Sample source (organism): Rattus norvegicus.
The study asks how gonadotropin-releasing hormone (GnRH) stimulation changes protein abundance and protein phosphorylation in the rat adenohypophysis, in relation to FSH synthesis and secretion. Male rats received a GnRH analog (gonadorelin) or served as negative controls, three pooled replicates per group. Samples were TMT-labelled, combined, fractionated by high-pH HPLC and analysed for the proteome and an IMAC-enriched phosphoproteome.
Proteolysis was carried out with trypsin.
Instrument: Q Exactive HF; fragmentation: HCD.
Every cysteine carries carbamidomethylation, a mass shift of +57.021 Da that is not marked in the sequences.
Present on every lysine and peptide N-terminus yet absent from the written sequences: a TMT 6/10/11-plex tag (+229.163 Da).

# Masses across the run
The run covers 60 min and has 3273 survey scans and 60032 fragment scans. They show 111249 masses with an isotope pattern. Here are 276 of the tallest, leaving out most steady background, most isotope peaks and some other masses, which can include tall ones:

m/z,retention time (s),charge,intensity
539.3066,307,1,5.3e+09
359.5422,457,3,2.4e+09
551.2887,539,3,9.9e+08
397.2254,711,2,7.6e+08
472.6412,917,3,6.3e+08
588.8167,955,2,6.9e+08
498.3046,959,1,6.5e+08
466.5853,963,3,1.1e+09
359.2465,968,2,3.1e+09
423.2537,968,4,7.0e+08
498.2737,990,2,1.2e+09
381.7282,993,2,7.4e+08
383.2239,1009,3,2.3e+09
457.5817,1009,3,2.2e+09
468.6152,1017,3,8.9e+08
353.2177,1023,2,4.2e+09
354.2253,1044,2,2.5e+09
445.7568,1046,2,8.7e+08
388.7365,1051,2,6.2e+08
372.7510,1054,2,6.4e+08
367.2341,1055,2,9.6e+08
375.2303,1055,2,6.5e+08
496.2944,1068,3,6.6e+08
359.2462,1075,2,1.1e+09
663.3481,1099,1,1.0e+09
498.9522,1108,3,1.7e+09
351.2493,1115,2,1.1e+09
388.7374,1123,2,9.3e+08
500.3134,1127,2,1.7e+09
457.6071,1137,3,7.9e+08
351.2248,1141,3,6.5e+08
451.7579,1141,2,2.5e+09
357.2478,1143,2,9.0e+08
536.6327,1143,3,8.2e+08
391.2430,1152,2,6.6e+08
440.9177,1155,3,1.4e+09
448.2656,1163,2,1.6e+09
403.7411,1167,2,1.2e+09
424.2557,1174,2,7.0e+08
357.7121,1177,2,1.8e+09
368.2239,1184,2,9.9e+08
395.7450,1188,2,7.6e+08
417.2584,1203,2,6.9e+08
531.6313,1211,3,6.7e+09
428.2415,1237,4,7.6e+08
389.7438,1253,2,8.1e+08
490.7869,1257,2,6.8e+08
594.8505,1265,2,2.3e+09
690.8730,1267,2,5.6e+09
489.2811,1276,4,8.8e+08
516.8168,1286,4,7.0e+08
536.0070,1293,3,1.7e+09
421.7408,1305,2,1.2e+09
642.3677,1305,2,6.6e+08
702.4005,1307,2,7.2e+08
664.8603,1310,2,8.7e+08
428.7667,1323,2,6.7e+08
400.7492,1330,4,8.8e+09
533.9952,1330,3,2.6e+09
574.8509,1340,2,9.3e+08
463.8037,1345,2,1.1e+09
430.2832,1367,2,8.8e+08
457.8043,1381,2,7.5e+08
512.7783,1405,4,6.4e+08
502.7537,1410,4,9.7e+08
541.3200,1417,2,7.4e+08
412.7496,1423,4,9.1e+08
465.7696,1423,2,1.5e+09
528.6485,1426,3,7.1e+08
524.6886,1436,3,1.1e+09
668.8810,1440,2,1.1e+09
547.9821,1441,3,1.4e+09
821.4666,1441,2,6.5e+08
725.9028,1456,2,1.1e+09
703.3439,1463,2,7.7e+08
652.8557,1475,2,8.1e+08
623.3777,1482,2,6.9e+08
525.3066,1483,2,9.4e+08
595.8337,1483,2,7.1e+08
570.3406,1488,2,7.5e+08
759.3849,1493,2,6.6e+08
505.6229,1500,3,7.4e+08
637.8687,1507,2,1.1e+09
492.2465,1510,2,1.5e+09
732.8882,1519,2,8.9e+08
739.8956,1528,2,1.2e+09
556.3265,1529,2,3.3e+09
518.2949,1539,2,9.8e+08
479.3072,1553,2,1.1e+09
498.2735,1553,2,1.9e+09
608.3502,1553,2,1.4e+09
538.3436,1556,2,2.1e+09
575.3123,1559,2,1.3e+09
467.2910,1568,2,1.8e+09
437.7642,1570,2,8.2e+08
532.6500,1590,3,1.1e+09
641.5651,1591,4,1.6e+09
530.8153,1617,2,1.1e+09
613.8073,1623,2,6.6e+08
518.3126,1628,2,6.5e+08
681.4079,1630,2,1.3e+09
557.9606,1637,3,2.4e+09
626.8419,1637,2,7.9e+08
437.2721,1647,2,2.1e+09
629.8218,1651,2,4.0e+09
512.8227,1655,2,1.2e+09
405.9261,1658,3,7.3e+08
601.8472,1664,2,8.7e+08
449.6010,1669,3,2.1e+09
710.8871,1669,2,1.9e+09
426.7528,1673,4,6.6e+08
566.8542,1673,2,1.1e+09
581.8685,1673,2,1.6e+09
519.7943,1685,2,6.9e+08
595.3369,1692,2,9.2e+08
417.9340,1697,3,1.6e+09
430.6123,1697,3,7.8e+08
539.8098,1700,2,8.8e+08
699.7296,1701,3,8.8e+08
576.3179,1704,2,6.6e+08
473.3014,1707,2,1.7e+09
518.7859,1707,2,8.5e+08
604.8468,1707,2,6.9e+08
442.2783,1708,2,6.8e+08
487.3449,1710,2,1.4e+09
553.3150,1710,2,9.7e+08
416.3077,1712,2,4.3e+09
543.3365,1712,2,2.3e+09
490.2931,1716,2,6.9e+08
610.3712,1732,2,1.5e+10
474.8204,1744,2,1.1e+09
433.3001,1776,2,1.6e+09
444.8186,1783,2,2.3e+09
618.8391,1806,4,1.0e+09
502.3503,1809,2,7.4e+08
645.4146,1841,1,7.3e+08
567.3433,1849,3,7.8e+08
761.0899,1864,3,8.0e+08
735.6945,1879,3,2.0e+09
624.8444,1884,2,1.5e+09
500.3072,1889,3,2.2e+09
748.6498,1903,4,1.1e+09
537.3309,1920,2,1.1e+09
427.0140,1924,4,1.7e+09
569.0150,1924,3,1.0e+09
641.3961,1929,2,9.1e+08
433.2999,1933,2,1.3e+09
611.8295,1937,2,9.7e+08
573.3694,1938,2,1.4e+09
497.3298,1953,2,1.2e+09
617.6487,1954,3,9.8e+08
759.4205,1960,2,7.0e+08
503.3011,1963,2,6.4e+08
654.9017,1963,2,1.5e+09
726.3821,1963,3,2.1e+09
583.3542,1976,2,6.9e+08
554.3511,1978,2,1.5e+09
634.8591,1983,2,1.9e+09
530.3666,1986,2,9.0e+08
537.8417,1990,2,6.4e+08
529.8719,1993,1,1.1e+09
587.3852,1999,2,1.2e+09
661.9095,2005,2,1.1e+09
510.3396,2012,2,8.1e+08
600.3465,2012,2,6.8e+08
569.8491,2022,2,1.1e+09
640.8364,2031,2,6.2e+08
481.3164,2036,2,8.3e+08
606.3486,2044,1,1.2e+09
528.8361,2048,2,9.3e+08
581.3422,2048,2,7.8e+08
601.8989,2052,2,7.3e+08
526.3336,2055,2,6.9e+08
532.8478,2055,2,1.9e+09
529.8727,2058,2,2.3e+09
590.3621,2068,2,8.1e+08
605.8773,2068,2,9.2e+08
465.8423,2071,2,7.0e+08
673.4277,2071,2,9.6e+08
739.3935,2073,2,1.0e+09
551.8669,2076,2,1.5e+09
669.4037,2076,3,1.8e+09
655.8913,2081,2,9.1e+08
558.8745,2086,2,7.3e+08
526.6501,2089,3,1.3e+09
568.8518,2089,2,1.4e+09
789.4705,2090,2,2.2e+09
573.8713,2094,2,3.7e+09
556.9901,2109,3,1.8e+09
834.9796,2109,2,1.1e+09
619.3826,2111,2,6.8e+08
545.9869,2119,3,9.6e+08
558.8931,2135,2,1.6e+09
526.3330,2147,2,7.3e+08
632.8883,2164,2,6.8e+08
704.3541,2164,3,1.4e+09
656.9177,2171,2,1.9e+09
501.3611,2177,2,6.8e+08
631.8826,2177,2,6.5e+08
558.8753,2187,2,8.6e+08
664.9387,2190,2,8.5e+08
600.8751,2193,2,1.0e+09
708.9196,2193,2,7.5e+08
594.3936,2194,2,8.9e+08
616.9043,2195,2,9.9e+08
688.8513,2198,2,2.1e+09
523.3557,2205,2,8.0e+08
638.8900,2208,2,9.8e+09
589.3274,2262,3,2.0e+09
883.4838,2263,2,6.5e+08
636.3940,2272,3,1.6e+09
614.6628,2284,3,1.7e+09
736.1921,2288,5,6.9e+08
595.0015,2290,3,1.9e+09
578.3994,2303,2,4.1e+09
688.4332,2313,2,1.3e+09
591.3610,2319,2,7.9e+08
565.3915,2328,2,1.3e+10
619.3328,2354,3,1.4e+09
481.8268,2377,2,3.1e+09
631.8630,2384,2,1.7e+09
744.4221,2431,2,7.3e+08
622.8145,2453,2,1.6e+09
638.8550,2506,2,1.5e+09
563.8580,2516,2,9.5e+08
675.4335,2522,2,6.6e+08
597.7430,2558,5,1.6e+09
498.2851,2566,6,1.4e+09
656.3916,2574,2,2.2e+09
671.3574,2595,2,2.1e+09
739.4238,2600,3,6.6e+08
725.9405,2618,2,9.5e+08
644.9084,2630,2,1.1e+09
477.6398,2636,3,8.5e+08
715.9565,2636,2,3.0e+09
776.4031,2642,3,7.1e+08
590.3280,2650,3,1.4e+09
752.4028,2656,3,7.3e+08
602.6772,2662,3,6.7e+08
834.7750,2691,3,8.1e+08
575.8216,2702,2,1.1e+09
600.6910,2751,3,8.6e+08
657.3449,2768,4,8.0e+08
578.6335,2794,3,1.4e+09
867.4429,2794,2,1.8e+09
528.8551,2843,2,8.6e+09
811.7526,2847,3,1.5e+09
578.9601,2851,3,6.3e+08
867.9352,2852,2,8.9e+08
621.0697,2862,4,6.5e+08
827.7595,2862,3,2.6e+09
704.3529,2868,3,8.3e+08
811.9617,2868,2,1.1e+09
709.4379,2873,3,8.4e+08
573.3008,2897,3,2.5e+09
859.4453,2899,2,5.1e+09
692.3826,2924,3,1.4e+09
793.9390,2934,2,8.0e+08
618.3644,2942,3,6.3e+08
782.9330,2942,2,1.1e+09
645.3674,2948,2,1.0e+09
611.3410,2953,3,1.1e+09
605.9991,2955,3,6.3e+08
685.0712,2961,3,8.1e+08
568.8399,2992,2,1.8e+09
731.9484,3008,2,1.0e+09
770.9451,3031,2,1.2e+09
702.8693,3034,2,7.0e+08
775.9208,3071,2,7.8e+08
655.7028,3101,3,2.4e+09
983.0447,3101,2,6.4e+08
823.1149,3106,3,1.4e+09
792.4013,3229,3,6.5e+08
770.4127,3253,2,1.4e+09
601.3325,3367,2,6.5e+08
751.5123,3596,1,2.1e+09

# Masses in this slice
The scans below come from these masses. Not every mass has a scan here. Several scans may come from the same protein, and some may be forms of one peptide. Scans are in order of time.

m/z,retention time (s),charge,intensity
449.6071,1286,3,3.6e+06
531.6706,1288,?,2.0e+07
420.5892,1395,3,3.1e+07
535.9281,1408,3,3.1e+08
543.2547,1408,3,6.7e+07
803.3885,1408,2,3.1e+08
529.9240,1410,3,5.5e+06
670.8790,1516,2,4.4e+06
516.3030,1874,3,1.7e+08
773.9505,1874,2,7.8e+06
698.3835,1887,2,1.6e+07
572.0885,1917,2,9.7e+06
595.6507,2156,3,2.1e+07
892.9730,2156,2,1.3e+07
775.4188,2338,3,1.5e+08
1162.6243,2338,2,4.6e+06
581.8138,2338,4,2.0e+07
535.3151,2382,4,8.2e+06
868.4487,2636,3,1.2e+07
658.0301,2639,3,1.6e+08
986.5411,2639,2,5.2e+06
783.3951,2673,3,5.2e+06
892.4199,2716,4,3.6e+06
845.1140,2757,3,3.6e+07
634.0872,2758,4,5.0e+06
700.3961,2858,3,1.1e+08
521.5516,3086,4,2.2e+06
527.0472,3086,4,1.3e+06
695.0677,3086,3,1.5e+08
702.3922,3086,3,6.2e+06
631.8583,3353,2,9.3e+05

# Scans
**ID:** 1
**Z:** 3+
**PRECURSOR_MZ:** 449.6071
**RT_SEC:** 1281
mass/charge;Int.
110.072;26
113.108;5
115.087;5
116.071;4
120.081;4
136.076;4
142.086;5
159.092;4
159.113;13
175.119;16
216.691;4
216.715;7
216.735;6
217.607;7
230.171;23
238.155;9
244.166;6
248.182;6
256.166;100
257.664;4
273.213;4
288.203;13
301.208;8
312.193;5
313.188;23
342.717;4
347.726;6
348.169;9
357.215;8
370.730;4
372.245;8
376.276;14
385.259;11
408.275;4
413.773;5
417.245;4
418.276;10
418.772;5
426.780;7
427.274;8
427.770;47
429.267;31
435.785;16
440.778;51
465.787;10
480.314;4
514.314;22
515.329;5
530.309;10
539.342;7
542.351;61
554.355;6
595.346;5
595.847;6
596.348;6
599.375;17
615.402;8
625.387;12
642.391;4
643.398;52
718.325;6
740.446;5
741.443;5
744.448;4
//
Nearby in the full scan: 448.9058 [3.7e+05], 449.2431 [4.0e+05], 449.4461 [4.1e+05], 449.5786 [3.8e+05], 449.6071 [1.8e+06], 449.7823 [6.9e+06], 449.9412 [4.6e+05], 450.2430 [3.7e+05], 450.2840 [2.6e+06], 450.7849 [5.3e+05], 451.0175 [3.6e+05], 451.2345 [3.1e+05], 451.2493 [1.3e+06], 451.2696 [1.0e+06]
Ranked matches:
1) LDKDEIR (prob. 55%)
2) IKDDEIR (prob. 5%)
More than one sequence is compatible with the scan.
Explained peaks for the first candidate: cleaved tag = 230.17, y1 = 175.12, y2 = 288.20, b5^2 = 530.31, b4^2 = 465.79, b3^2 = 408.28, y3 = 417.25

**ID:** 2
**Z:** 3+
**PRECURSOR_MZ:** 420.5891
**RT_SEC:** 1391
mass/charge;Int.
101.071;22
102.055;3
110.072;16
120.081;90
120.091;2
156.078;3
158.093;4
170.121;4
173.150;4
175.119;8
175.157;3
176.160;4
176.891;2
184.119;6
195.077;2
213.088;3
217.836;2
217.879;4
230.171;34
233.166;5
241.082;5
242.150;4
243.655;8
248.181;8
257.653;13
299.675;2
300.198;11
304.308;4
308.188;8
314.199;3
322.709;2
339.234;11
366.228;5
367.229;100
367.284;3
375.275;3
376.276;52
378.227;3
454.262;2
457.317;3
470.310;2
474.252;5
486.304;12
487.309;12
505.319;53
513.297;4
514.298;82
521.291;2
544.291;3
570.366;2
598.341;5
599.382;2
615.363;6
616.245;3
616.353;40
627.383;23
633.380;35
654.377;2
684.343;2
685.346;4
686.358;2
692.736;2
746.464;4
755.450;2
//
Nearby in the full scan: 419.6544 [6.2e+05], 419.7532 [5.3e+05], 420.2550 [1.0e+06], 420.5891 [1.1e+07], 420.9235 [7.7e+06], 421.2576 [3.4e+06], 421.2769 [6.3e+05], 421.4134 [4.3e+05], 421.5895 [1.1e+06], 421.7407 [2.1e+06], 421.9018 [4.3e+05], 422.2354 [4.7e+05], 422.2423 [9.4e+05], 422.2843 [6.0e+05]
Ranked matches: not identified

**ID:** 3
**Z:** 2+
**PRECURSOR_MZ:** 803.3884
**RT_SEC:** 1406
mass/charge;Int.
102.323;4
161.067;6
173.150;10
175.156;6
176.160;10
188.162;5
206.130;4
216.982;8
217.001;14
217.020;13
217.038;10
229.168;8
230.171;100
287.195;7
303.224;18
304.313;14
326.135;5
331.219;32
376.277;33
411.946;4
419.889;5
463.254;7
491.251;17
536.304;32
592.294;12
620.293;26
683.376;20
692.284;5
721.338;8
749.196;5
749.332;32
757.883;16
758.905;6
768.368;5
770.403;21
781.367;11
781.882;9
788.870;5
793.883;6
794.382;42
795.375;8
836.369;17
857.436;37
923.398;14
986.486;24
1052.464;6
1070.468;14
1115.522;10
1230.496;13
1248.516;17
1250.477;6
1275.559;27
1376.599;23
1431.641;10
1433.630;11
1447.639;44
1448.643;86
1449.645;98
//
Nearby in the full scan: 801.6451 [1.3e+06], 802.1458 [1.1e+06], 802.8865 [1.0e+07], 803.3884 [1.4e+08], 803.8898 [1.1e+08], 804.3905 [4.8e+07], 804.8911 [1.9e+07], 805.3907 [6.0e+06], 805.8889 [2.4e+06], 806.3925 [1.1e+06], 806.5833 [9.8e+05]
Ranked matches:
1) TCEESSFCK (prob. 99%)
Explained peaks: cleaved tag = 230.17, precursor-18^2 = 794.38, y5 = 857.44, y1 = 376.28, y2 = 536.30, b1 = 331.22, b4 = 749.33, y8 = 1275.56, b3 = 620.29, y6 = 986.49, y4 = 770.40, y3 = 683.38, a1 = 303.22, b5 = 836.37, b2 = 491.25, b7 = 1070.47, b6 = 923.40, b8 = 1230.50, a3 = 592.29, y7 = 1115.52, a4 = 721.34, a2 = 463.25, b7-18 = 1052.46

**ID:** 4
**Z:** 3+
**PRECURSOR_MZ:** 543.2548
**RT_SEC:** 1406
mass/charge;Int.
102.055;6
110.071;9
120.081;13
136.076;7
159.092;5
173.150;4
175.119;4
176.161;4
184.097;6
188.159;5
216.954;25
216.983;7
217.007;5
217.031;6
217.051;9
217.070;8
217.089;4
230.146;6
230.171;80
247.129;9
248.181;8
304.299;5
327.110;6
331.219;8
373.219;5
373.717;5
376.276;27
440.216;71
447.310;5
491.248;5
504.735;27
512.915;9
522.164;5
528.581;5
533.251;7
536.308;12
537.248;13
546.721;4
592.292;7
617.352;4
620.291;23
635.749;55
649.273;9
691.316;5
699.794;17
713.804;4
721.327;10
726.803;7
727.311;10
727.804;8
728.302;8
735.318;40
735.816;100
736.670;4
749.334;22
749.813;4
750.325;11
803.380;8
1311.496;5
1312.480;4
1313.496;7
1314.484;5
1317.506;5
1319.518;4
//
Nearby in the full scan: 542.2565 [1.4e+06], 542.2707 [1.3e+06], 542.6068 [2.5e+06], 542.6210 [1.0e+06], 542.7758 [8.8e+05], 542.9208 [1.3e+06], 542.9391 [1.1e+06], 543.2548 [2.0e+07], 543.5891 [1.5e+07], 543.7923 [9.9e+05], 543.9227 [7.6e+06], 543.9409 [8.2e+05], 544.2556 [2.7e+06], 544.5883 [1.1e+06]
Ranked matches: not identified

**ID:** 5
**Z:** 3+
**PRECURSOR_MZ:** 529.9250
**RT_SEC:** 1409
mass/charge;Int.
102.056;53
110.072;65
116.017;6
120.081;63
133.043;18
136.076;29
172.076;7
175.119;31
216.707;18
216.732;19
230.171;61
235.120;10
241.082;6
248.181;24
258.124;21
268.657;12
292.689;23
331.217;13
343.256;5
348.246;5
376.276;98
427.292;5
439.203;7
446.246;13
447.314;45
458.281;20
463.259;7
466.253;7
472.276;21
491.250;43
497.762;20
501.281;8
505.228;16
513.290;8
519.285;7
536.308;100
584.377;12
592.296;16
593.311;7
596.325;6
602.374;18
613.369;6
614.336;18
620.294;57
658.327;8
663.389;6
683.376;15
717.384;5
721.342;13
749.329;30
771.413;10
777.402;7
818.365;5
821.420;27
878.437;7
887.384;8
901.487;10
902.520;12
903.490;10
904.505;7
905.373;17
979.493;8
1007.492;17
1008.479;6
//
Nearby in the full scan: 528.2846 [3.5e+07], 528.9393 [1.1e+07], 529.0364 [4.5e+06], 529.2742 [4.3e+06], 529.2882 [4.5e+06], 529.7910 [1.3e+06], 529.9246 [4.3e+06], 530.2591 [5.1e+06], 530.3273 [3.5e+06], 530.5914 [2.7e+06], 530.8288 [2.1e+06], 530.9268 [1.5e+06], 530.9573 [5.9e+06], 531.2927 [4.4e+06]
Relative to scan 3, this peptide measures about 18.01 Da lighter. Shared peaks include scan 3's b1, b2, b3, b4, y1, y2 and y3. Moved by the same mass: that scan's b5 to 818.37.
Ranked matches:
1) TCEES[Dehydrated]SFCK (prob. 50%)
2) TCEESS[Dehydrated]FCK (prob. 35%)
The fragments leave the site open.
Explained peaks for the first candidate: y2 = 536.31, y1 = 376.28, Imm-F = 120.08, cleaved tag = 230.17, b3 = 620.29, Imm-E = 102.06, b2 = 491.25, b4 = 749.33, y5-18 = 821.42, Imm-C(cam) = 133.04, a3 = 592.30, y3 = 683.38, b1 = 331.22, a4 = 721.34, y2^2 = 268.66, b6-18 = 887.38, y2-17 = 519.29, a2 = 463.26, b5 = 818.37

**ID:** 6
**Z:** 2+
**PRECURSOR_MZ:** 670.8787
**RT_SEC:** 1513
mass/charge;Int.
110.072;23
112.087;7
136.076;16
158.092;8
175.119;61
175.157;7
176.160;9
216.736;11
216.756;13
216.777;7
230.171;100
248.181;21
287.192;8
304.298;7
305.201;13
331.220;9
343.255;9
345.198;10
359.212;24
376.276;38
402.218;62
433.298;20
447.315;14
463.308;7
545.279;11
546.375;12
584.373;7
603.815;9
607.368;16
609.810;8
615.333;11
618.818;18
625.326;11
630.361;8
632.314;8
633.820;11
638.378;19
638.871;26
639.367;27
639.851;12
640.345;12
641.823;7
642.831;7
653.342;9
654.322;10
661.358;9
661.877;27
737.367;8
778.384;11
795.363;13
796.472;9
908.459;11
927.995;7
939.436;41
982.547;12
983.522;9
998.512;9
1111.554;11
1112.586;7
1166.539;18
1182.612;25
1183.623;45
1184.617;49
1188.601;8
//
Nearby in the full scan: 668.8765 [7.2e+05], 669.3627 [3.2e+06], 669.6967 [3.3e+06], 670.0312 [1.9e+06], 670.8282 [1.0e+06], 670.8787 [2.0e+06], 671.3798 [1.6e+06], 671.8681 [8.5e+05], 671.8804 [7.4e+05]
Ranked matches:
1) EGESYIGK (prob. 99%)
Explained peaks: cleaved tag = 230.17, y1 = 376.28, precursor-18^2 = 661.88, b1 = 359.21, y2 = 433.30, Imm-Y = 136.08, b5 = 795.36, y3 = 546.38, y7 = 982.55, b3 = 545.28, b6 = 908.46, y5 = 796.47, a1 = 331.22, b4 = 632.31

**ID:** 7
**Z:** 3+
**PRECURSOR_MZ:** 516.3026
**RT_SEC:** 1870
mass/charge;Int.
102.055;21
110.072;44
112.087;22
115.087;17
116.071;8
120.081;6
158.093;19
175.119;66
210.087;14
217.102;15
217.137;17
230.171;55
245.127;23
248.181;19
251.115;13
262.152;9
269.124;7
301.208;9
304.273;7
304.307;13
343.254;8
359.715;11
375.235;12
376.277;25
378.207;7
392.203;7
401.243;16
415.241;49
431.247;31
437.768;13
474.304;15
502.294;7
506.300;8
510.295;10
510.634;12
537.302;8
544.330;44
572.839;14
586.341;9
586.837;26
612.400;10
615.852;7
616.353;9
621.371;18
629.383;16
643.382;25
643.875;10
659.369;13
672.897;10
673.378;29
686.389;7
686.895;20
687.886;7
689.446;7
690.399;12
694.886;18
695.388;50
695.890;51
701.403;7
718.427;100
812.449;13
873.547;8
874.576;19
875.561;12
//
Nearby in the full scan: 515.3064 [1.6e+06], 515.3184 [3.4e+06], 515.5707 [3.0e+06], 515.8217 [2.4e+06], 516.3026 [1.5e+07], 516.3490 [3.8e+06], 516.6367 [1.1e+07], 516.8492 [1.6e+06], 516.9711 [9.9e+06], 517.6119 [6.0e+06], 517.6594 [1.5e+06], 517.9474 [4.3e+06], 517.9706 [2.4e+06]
Ranked matches:
1) SGGIERPFVLSR (prob. 99%)
Explained peaks: y6 = 718.43, y1 = 175.12, cleaved tag = 230.17, b6^2 = 415.24, b4 = 544.33, b3 = 431.25, b5 = 673.38, b9^2 = 586.84, b10^2 = 643.38, y2-17 = 245.13, Imm-R-17 = 112.09, Imm-E = 102.06, b11^2 = 686.90, y1-17 = 158.09, y5 = 621.37, y4 = 474.30, y7^2 = 437.77, b6-17 = 812.45, y3 = 375.24, precursor-18^3+i = 510.63, y6^2 = 359.72, precursor-18^3 = 510.30, y2 = 262.15, y11^2+i = 616.35, b8^2 = 537.30, y11^2 = 615.85, y8^2 = 502.29, y6-17 = 701.40, Imm-F = 120.08

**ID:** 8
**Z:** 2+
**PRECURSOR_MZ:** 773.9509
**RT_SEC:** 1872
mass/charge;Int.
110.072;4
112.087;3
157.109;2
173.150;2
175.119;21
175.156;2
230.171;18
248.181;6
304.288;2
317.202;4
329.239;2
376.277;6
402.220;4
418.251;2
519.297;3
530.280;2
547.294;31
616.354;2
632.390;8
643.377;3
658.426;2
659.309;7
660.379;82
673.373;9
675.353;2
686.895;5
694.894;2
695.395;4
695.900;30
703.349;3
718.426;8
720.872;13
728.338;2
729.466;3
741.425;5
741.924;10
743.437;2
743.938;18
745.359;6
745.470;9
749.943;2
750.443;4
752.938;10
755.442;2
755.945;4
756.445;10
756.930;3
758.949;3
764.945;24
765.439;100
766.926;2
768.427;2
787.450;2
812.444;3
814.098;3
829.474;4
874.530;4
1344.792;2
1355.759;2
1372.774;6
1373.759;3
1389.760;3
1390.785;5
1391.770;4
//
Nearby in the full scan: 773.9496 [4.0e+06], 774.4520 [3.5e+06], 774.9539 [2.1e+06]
Same neutral mass as scan 7, in a different charge state and at about the same time. The peaks in common include that scan's b5, b10^2, b11^2, y1 and y6.
Ranked matches:
1) SGGIERPFVLSR (prob. 90%)
Explained peaks: precursor-17^2 = 765.44, precursor-18^2 = 764.95, y1 = 175.12, cleaved tag = 230.17, b5 = 673.37, y6 = 718.43, b11 = 1372.77, b11^2 = 686.90, b6 = 829.47, y7 = 874.53, b1 = 317.20, Imm-R-17 = 112.09, b10^2 = 643.38, b6-17 = 812.44, a11 = 1344.79, b11-17 = 1355.76, y1-18 = 157.11

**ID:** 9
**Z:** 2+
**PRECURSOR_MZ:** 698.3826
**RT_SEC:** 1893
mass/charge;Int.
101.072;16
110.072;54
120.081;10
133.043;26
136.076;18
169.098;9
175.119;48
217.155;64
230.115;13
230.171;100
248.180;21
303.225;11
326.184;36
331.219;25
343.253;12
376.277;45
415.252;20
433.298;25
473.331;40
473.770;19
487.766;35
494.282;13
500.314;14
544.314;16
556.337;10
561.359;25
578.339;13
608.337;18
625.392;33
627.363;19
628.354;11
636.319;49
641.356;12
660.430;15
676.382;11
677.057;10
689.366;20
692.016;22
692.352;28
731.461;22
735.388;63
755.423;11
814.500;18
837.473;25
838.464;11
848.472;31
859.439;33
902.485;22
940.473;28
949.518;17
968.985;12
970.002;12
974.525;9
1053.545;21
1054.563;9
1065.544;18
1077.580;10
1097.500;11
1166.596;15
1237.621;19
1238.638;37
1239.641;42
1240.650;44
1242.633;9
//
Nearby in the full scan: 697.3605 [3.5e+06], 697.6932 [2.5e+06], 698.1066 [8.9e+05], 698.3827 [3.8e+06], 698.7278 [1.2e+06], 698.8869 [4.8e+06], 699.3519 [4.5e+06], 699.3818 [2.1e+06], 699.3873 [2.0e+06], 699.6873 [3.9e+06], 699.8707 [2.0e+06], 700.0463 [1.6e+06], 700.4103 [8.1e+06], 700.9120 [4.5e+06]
Ranked matches:
1) TYFQGNLPAR (prob. 99%)
Explained peaks: cleaved tag = 230.17, y1 = 175.12, y3-17 = 326.18, b6 = 940.47, b1 = 331.22, y8 = 902.49, b7 = 1053.55, precursor-18^2 = 689.37, y6 = 627.36, y9 = 1065.54, Imm-Y = 136.08, Imm-Q = 101.07, b2 = 494.28, b3 = 641.36, a1 = 303.23, y7 = 755.42, Imm-F = 120.08

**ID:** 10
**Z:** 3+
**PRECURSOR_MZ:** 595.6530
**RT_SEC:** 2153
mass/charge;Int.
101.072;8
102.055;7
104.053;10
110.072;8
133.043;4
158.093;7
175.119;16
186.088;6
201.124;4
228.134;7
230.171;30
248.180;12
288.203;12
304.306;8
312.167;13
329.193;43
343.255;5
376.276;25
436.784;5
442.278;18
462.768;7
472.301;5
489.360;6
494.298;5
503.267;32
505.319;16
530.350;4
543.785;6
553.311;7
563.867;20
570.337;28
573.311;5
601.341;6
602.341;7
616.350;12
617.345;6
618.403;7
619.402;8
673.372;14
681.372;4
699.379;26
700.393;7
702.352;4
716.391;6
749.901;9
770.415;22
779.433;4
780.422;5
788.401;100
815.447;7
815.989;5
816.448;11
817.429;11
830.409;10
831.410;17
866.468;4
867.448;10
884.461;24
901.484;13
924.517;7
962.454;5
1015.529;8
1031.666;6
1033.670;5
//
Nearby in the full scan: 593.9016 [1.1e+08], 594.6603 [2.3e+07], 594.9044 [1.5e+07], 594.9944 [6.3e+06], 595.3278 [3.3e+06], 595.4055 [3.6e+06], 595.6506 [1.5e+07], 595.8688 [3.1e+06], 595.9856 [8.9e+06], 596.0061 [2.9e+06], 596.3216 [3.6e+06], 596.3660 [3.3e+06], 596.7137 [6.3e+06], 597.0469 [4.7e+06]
Ranked matches:
1) TGDLGDINAEQLPGR (prob. 99%)
Explained peaks: b6 = 788.40, y3 = 329.19, b3 = 503.27, cleaved tag = 230.17, y5 = 570.34, y6 = 699.38, y8 = 884.46, y7 = 770.42, y4 = 442.28, y1 = 175.12, b5 = 673.37, y3-17 = 312.17, b7 = 901.48, b4 = 616.35, Imm-Q = 101.07, b8 = 1015.53, y5-17 = 553.31, Imm-E = 102.06, IN internal = 228.13, y1-17 = 158.09, NA internal = 186.09, y6-18 = 681.37

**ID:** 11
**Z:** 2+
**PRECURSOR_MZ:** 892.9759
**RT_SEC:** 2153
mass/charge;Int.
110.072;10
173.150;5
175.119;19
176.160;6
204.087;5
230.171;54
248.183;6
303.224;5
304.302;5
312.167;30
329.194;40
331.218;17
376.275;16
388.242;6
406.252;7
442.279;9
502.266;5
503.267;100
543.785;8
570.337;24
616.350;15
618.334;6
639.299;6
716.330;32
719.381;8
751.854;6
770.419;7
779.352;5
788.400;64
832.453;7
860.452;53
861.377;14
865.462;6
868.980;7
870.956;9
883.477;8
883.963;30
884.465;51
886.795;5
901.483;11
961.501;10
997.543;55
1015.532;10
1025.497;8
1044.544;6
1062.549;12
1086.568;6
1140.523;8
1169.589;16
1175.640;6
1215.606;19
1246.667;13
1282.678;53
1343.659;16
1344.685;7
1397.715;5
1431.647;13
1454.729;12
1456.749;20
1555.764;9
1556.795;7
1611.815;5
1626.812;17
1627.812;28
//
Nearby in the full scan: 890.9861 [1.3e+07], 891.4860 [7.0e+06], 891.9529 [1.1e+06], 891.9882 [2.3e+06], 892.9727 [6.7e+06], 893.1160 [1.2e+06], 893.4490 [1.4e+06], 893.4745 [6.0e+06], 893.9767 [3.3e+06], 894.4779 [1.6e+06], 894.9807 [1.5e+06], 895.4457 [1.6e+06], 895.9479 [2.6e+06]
Same neutral mass as scan 10, in a different charge state and at about the same time. The peaks in common include scan 10's b7, b8, y1, y3, y4, y5, y7 and y8.
Ranked matches:
1) TGDLGDINAEQLPGR (prob. 99%)
Explained peaks: b3 = 503.27, b6 = 788.40, y9 = 997.54, cleaved tag = 230.17, y12 = 1282.68, y8 = 884.47, y3 = 329.19, precursor-18^2 = 883.96, y3-17 = 312.17, y5 = 570.34, b12 = 1456.75, y1 = 175.12, b10 = 1215.61, b1 = 331.22, b11 = 1343.66, y11 = 1169.59, b4 = 616.35, y14 = 1454.73, b7 = 901.48, b8 = 1015.53, y4 = 442.28, b7-18 = 883.48, y7 = 770.42, b9 = 1086.57, b2 = 388.24, y13 = 1397.72, a1 = 303.22

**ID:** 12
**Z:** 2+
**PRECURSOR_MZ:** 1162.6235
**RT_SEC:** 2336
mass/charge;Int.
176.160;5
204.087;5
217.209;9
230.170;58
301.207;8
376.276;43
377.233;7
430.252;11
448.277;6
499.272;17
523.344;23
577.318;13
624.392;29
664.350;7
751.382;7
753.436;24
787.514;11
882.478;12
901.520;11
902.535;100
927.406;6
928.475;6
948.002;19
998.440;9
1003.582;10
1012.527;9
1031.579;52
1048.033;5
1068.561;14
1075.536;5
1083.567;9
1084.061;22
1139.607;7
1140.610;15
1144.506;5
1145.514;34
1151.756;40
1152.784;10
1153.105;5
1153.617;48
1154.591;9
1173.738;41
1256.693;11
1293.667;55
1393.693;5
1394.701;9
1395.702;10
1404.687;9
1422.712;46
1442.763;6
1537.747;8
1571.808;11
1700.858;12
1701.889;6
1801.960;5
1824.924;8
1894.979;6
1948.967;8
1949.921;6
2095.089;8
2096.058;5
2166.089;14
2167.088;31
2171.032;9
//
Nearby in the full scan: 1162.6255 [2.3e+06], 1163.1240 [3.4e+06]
Ranked matches:
1) AEKDEPGAWEETFK (prob. 99%)
Explained peaks: b4 = 902.54, cleaved tag = 230.17, y9 = 1293.67, b5 = 1031.58, precursor-18^2 = 1153.62, y10 = 1422.71, y1 = 376.28, y3 = 624.39, y4 = 753.44, y2 = 523.34, y12^2 = 948.00, y6 = 1068.56, b11 = 1700.86, y5 = 882.48, b2 = 430.25, b8 = 1256.69, b3 = 787.51, b10 = 1571.81, a5 = 1003.58, y10-18 = 1404.69, y13^2 = 1012.53, b13 = 1948.97, y11 = 1537.75, b1 = 301.21, y7 = 1139.61, b9 = 1442.76, y12 = 1894.98

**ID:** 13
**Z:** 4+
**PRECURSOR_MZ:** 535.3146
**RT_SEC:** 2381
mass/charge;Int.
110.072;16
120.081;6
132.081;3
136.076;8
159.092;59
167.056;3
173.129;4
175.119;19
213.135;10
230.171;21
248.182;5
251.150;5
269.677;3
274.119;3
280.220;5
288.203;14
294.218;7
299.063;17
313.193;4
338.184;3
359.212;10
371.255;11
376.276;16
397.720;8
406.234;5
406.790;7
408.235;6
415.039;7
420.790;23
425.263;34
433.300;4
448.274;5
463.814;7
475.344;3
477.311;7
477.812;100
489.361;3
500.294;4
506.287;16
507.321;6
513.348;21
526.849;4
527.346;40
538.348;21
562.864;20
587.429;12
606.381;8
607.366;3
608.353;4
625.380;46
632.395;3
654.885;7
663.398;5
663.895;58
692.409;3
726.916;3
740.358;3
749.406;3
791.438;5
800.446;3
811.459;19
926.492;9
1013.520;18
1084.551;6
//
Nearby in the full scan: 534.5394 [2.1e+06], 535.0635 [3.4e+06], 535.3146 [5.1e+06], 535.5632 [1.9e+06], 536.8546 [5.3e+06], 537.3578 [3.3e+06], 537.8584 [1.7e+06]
Ranked matches:
1) KPGVNVASDWSIHLR with an M+1 precursor (prob. 99%)
Explained peaks: b5^2 = 477.81, Imm-W = 159.09, b9^2 = 663.90, y5 = 625.38, b6^2 = 527.35, y3 = 425.26, b4^2 = 420.79, y4 = 538.35, cleaved tag = 230.17, b7^2 = 562.86, y1 = 175.12, y6 = 811.46, y8 = 1013.52, Imm-H = 110.07, y2 = 288.20, b1 = 587.43, b3^2 = 371.26, y3^2 = 213.14, y7 = 926.49, y6-17^2 = 397.72, b8^2 = 606.38, b1^2 = 294.22, b9-18^2 = 654.89, y3-17 = 408.24, y9 = 1084.55, IH internal = 251.15, b11-18^2 = 791.44, y6^2 = 406.23, y5-17 = 608.35, y5^2 = 313.19, WS internal = 274.12, y5-18 = 607.37, b11^2 = 800.45, SIH internal = 338.18, y4^2 = 269.68

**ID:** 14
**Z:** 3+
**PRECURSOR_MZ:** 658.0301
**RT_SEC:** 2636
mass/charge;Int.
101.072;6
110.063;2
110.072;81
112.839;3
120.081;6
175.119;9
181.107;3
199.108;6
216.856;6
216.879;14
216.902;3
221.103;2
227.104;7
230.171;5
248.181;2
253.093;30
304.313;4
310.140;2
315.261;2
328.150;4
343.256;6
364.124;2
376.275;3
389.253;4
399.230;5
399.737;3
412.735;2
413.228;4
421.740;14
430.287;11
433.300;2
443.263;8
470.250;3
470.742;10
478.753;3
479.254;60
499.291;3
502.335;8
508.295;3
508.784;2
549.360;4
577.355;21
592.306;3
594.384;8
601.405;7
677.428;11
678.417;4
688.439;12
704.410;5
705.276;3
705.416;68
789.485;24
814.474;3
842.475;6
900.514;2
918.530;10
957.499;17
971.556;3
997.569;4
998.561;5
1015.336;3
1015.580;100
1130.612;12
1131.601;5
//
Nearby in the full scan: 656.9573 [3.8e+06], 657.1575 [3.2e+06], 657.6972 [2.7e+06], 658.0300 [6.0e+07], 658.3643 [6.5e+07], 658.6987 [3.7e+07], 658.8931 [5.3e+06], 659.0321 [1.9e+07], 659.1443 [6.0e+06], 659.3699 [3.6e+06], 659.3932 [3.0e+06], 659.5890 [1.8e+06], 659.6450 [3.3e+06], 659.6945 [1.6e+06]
Ranked matches:
1) LSFQHDPETSVLTLR (prob. 99%)
Explained peaks: y9 = 1015.58, Imm-H = 110.07, b4 = 705.42, b6^2 = 479.25, HD internal = 253.09, y7 = 789.49, b3 = 577.36, b6 = 957.50, b5^2 = 421.74, y10 = 1130.61, y6 = 688.44, b2 = 430.29, y8 = 918.53, b6-17^2 = 470.74, y1 = 175.12, y4 = 502.34, PE internal = 227.10, y5 = 601.41, PE-28 internal = 199.11, Imm-Q = 101.07, b1 = 343.26, Imm-F = 120.08, b5 = 842.48, y9-17 = 998.56, cleaved tag = 230.17, b5-17^2 = 413.23, a3 = 549.36, PET internal = 328.15, y9-18 = 997.57, y3 = 389.25, y9^2 = 508.30, b6-18^2 = 470.25, b8^2 = 592.31, y9-18^2 = 499.29, PET-18 internal = 310.14, y8-18 = 900.51, a1 = 315.26, b5-18^2 = 412.74

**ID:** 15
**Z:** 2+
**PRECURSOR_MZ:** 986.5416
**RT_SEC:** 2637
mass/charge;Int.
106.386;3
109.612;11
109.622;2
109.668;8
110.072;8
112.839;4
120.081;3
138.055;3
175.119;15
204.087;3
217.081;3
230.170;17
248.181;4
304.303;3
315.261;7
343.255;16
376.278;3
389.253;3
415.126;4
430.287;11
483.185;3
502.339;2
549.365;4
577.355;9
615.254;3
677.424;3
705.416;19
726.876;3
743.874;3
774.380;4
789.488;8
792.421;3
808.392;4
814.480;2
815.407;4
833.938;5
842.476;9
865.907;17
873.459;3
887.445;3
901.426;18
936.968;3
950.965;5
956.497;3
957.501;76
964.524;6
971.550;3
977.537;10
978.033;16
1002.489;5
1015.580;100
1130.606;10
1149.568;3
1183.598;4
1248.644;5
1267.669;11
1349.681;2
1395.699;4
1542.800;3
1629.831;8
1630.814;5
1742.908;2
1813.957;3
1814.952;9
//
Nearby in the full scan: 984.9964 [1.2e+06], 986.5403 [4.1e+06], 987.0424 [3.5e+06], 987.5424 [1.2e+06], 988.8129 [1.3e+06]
Same neutral mass as scan 14, in a different charge state and at about the same time. Shared peaks include scan 14's b5, b6, y1, y3, y4, y7, y9 and y10.
Ranked matches:
1) LSFQHDPETSVLTLR (prob. 99%)
Explained peaks: y9 = 1015.58, b6 = 957.50, b4 = 705.42, cleaved tag = 230.17, precursor-17^2 = 978.03, b1 = 343.26, y1 = 175.12, y11 = 1267.67, b2 = 430.29, precursor-18^2 = 977.54, y10 = 1130.61, b3 = 577.36, b5 = 842.48, y14 = 1629.83, y7 = 789.49, Imm-H = 110.07, a1 = 315.26, b13-18^2 = 833.94, a3 = 549.37, y14^2 = 815.41, b8 = 1183.60, y13 = 1542.80, y3 = 389.25, b11-18^2 = 726.88, Imm-F = 120.08, a4 = 677.42, b12^2 = 792.42, y4 = 502.34, a5 = 814.48

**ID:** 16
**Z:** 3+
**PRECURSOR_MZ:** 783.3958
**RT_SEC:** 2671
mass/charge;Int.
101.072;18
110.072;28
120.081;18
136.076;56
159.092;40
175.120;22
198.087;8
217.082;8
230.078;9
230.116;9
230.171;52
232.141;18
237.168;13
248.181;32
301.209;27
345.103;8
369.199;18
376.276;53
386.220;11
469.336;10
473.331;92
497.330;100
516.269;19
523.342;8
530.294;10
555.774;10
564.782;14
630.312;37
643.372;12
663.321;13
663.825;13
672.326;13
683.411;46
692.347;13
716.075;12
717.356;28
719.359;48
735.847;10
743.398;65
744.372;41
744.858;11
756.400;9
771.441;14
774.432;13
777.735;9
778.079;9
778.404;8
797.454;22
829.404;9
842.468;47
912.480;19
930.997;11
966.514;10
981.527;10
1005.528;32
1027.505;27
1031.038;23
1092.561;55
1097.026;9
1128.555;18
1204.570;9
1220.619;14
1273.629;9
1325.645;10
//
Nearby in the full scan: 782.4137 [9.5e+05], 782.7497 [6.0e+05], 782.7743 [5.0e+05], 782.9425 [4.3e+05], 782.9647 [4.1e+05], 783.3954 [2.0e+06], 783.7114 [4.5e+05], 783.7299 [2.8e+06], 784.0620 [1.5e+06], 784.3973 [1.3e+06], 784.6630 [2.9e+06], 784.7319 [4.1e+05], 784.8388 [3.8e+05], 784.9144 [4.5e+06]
Ranked matches:
1) APVWNDDTQSYVLNFHGR (prob. 99%)
Explained peaks: b3 = 497.33, y6 = 743.40, Imm-Y = 136.08, y9 = 1092.56, cleaved tag = 230.17, y7 = 842.47, b4 = 683.41, Imm-W = 159.09, y5 = 630.31, y8 = 1005.53, Imm-H = 110.07, b7 = 1027.51, b1 = 301.21, b5 = 797.45, y1 = 175.12, y4 = 516.27, b6 = 912.48, y2 = 232.14, Imm-F = 120.08, y3 = 369.20, b8 = 1128.56, Imm-Q = 101.07, y10 = 1220.62, a3 = 469.34, b10-18 = 1325.65, ND internal = 230.08, TQ internal = 230.12, DT internal = 217.08, NDD internal = 345.10

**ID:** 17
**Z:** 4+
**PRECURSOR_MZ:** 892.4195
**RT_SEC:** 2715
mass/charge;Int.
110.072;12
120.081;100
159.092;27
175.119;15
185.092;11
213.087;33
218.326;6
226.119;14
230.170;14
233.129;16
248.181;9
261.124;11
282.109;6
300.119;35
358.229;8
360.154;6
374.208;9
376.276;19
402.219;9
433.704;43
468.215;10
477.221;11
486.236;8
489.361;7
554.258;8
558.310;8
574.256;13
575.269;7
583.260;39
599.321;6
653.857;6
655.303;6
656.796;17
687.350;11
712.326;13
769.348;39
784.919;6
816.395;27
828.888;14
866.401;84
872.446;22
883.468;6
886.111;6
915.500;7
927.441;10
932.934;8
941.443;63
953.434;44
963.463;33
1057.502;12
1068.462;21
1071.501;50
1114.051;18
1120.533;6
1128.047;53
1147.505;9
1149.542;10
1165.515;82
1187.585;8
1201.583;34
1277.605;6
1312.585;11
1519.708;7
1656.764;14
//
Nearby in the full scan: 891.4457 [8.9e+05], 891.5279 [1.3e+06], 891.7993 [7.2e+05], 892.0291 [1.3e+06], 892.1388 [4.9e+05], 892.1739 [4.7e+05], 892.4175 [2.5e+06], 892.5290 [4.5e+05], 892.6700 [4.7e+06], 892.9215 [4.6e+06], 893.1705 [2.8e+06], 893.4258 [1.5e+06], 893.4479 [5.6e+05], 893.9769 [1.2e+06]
Ranked matches:
1) QAEEEFWQNQHPQPYIFPDSPGGTSYER (prob. 99%)
Explained peaks: Imm-F = 120.08, y8 = 866.40, y11 = 1165.52, b13^2 = 941.44, b16^2 = 1128.05, b15^2 = 1071.50, y9 = 953.43, y8^2 = 433.70, y11^2 = 583.26, y7 = 769.35, PDS internal = 300.12, b17^2 = 1201.58, PD internal = 213.09, b6 = 963.46, b5 = 816.40, Imm-W = 159.09, y10 = 1068.46, y12^2 = 656.80, PY-28 internal = 233.13, y1 = 175.12, cleaved tag = 230.17, b11^2 = 828.89, PQ internal = 226.12, b11 = 1656.76, y11-18^2 = 574.26, y6 = 712.33, Imm-H = 110.07, SP internal = 185.09, b4 = 687.35, y12 = 1312.59, PY internal = 261.12, y9^2 = 477.22, y9-18^2 = 468.22, b7 = 1149.54, y11-18 = 1147.51, PYI internal = 374.21, b3 = 558.31, y4 = 554.26, b13-17^2 = 932.93, b1 = 358.23, PQPY internal = 486.24, b10 = 1519.71, FPD internal = 360.15, PDS-18 internal = 282.11, y5 = 655.30, PQPYI internal = 599.32, b8 = 1277.61

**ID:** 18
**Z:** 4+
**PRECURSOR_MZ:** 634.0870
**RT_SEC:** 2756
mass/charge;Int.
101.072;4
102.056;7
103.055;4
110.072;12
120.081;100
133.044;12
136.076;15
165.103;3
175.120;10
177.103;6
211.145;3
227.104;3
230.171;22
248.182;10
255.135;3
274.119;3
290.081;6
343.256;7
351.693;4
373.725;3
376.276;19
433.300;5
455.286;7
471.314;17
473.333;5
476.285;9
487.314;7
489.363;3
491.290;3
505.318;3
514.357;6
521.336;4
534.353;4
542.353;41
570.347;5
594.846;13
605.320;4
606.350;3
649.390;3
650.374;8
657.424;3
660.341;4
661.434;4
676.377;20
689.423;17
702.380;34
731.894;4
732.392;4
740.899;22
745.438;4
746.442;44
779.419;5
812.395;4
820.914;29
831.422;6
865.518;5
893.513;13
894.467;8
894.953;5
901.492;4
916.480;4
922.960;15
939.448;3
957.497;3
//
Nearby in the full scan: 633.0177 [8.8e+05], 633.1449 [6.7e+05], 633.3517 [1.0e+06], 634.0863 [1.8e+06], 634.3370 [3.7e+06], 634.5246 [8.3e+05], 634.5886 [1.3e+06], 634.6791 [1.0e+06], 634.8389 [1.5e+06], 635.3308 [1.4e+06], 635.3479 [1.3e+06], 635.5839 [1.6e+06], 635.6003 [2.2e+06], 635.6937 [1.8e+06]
Ranked matches:
1) LQAFGFCEYKEPESTLR (prob. 99%)
Explained peaks: Imm-F = 120.08, b5 = 746.44, b3 = 542.35, y6 = 702.38, y11^2 = 820.91, cleaved tag = 230.17, y10^2 = 740.90, y9^2 = 676.38, b4 = 689.42, b2 = 471.31, Imm-Y = 136.08, y13^2 = 922.96, y8^2 = 594.85, b6 = 893.51, Imm-C(cam) = 133.04, y1 = 175.12, y4 = 476.29, EYK internal = 650.37, Imm-E = 102.06, b1 = 343.26, y7 = 831.42, CE internal = 290.08, a3 = 514.36, a6 = 865.52, EYKE internal = 779.42, y10-17^2 = 732.39, y10-18^2 = 731.89, b11^2 = 916.48, y6^2 = 351.69, Imm-Q = 101.07, y11-17^2 = 812.40, EP internal = 227.10

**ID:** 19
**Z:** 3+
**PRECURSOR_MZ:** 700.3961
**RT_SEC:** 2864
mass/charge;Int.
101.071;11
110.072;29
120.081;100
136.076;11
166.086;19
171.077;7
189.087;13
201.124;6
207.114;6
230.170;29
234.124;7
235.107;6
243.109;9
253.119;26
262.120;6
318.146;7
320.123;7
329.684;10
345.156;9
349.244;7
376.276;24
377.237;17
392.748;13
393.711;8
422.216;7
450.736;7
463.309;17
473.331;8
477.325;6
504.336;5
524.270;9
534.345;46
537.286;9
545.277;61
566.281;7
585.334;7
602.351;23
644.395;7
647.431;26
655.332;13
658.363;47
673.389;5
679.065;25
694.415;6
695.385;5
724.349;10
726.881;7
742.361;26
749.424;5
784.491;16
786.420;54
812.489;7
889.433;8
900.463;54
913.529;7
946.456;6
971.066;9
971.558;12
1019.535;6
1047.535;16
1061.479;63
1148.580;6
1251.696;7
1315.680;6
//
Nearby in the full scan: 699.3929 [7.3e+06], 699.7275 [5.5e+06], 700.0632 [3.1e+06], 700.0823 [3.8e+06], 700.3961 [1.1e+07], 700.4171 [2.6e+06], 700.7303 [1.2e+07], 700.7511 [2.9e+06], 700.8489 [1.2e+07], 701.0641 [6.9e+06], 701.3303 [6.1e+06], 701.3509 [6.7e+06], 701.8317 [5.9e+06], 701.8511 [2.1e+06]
Ranked matches:
1) FPQPLNM[Oxidation]LEHLASK (prob. 99%)
Explained peaks: Imm-F = 120.08, y3 = 534.35, cleaved tag = 230.17, Imm-H = 110.07, y4 = 647.43, precursor-64^3 = 679.07, y1 = 376.28, b3 = 602.35, y2 = 463.31, b1 = 377.24, y5 = 784.49, y5^2 = 392.75, Imm-Q = 101.07, b9-64 = 1251.70, b10^2 = 726.88, a1 = 349.24, y6 = 913.53, b5 = 812.49, y11^2 = 749.42

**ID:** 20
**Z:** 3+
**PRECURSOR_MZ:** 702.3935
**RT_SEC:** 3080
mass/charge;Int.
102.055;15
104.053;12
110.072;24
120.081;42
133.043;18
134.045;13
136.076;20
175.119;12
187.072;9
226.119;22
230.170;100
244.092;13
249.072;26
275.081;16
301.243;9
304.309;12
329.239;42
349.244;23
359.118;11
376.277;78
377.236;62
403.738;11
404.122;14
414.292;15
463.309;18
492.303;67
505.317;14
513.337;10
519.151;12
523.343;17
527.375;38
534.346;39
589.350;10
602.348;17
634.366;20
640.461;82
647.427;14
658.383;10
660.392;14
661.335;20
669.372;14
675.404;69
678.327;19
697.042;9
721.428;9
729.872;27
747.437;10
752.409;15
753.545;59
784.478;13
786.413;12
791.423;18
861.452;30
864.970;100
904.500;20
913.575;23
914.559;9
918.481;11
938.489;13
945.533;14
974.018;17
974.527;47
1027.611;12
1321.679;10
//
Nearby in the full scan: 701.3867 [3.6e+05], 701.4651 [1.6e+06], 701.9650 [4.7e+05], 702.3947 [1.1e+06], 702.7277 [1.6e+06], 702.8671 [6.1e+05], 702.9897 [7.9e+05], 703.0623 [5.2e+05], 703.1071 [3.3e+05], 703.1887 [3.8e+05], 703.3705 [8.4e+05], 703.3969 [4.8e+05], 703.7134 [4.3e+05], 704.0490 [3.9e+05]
Relative to scan 19, the neutral mass is about 5.99 Da heavier. Shared peaks include that scan's b1, b3, y1, y2, y3, y4 and y5. Moved by the same mass, divided by the ion's charge: scan 19's b10^2 to 729.87, y11^2 to 752.41.
Ranked matches:
1) FPQPLNMLEHLASK and a sodium ion in place of a proton (+21.982 Da), position not fixed by the fragments (prob. 90%)
Explained peaks: cleaved tag = 230.17, y13^2 = 864.97, y1 = 376.28, b1 = 377.24, Imm-F = 120.08, y3 = 534.35, b10^2 = 729.87, Imm-H = 110.07, a1 = 349.24, y2 = 463.31, b3 = 602.35, y11^2 = 752.41, y4 = 647.43, y5 = 784.48, Imm-M = 104.05, b11^2 = 786.41, y6-17 = 918.48, b9 = 1321.68

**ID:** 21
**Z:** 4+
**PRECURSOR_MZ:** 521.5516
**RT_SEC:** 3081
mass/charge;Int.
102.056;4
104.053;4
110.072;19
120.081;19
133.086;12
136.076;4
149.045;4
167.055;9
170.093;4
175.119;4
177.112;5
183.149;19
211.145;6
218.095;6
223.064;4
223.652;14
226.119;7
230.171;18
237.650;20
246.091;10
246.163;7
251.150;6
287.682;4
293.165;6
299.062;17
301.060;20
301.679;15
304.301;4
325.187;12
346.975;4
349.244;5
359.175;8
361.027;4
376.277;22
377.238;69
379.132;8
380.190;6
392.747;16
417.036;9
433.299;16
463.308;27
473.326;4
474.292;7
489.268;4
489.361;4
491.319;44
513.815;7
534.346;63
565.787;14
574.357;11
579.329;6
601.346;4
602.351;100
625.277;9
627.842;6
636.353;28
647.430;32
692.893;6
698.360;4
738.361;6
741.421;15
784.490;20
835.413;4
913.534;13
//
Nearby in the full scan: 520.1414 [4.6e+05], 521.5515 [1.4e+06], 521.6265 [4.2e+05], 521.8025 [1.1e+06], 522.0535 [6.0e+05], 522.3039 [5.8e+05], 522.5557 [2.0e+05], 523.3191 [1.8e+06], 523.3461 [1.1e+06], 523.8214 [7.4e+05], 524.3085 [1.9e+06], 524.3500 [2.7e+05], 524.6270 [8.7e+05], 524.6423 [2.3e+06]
Against scan 19, this peptide measures about 15.99 Da lighter. The peaks in common include that scan's b3, y1, y2, y3, y4, y5, y5^2 and y6. Shifted by that mass, divided by the ion's charge: that scan's y11^2 to 741.42.
Ranked matches:
1) FPQPLNMLEHLASK (prob. 99%)
Explained peaks: b3 = 602.35, b1 = 377.24, y3 = 534.35, y4 = 647.43, y9^2 = 636.35, y2 = 463.31, y1 = 376.28, y5 = 784.49, Imm-H = 110.07, PL-28 internal = 183.15, Imm-F = 120.08, cleaved tag = 230.17, y5^2 = 392.75, y11^2 = 741.42, y6 = 913.53, PLN internal = 325.19, a3 = 574.36, NM internal = 246.09, LNM internal = 359.18, b2 = 474.29, PQ internal = 226.12, y7^2 = 513.82, y10^2 = 692.89, y8^2 = 579.33, NM-28 internal = 218.10, PL internal = 211.15, HL internal = 251.15, y9-17^2 = 627.84, a1 = 349.24, Imm-E = 102.06, PLNMLE internal = 698.36, Imm-M = 104.05

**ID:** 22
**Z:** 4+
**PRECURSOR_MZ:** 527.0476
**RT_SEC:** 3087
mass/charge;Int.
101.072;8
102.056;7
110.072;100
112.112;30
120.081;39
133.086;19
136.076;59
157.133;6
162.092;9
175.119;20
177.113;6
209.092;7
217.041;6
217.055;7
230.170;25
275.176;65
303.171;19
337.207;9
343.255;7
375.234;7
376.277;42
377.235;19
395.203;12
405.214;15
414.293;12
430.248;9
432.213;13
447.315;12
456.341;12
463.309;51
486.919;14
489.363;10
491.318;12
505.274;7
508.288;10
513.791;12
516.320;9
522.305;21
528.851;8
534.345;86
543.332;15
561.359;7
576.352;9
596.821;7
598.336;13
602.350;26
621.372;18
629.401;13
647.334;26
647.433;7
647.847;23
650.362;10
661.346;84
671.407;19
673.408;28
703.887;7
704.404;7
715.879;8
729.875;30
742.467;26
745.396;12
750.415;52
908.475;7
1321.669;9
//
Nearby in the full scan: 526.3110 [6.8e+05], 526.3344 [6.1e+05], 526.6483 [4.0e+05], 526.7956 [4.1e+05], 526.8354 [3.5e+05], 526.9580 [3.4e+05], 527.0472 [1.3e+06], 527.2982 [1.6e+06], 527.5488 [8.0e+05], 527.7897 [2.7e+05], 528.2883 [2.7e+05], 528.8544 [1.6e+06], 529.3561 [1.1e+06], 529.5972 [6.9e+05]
The same neutral mass as scan 20, in a different charge state and at about the same time. The peaks in common include that scan's b1, b3, b9, b10^2, y1, y2, y3 and y4.
Ranked matches:
1) FPQPLNMLEHLASK with a sodium ion in place of a proton (+21.982 Da); the site is not settled (prob. 90%)
Explained peaks: Imm-H = 110.07, y3 = 534.35, y2 = 463.31, y1 = 376.28, Imm-F = 120.08, b10^2 = 729.88, b3 = 602.35, cleaved tag = 230.17, b1 = 377.24, b9 = 1321.67, Imm-Q = 101.07, y10^2 = 703.89, y4 = 647.43

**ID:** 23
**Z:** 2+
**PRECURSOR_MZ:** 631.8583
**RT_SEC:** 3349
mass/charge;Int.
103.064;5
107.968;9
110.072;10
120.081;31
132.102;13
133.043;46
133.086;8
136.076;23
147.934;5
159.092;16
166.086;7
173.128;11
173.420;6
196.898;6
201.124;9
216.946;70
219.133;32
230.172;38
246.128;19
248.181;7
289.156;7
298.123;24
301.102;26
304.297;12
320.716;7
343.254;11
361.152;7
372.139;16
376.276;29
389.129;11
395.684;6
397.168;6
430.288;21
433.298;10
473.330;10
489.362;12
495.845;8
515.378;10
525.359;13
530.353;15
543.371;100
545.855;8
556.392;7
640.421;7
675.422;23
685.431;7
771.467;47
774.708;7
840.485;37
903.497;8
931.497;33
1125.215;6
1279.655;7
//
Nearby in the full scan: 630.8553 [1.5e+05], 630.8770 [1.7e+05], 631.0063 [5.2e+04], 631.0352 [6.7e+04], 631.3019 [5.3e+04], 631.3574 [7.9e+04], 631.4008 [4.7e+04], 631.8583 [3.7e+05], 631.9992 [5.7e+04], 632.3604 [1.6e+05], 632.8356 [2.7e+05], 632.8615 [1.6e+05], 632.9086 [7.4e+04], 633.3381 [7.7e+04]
Ranked matches:
1) ISIPMCLSL (prob. 99%)
Explained peaks: b3 = 543.37, b5 = 771.47, Imm-C(cam) = 133.04, cleaved tag = 230.17, b6 = 931.50, y2 = 219.13, b2 = 430.29, y1 = 132.10, b3-18 = 525.36, b1 = 343.25, PMC internal = 389.13, a3 = 515.38, y2-18 = 201.12, a6 = 903.50, b4 = 640.42, CLS internal = 361.15

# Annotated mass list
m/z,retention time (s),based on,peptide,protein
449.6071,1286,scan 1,LDKDEIR (uncertain),-
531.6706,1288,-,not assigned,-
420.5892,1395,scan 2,not assigned,-
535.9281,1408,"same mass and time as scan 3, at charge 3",TCEESSFCK,Ganab
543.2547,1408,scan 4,not assigned,-
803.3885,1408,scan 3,TCEESSFCK,Ganab
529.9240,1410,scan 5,TCEES[Dehydrated]SFCK (site uncertain),Ganab
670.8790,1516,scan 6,EGESYIGK,Tulp3
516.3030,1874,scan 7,SGGIERPFVLSR,Ganab
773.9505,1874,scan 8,SGGIERPFVLSR,Ganab
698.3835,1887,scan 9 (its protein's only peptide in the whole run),TYFQGNLPAR,Rida (rests on one peptide)
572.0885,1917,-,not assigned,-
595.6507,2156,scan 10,TGDLGDINAEQLPGR,Plaa
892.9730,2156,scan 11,TGDLGDINAEQLPGR,Plaa
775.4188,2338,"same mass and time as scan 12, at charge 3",AEKDEPGAWEETFK,Ganab
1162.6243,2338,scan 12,AEKDEPGAWEETFK,Ganab
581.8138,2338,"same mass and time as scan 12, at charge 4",AEKDEPGAWEETFK,Ganab
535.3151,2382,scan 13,KPGVNVASDWSIHLR with an M+1 precursor,Ganab
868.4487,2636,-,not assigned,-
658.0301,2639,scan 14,LSFQHDPETSVLTLR,Ganab
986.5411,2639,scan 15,LSFQHDPETSVLTLR,Ganab
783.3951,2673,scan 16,APVWNDDTQSYVLNFHGR,Tulp3
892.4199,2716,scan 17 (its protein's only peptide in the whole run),QAEEEFWQNQHPQPYIFPDSPGGTSYER,Ndufb9 (rests on one peptide)
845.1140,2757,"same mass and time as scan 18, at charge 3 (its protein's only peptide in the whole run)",LQAFGFCEYKEPESTLR,Rbm25 (rests on one peptide)
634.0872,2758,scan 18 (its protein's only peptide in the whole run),LQAFGFCEYKEPESTLR,Rbm25 (rests on one peptide)
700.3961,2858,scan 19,FPQPLNM[Oxidation]LEHLASK,Ganab
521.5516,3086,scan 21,FPQPLNMLEHLASK,Ganab
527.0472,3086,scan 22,"FPQPLNMLEHLASK and a sodium ion in place of a proton (+21.982 Da), position not fixed by the fragments",Ganab
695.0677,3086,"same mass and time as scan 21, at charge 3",FPQPLNMLEHLASK,Ganab
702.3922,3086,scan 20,FPQPLNMLEHLASK with a sodium ion in place of a proton (+21.982 Da); the site is not settled,Ganab
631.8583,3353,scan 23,ISIPMCLSL,Ganab

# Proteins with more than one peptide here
- Scans 3, 5, 7, 8, 12, 13, 14, 15, 19, 20, 21, 22 and 23: 7 peptides of Glucosidase II alpha subunit (Ganab, D3ZAN3). These scans cover residues 40-48, 240-253, 468-481, 613-624, 650-658 and 937-966 of its 966 residues.
- Scans 6 and 16: 2 peptides of Tubby-like protein (Tulp3, F1M656). These scans cover residues 322-329 and 426-443 of its 503 residues.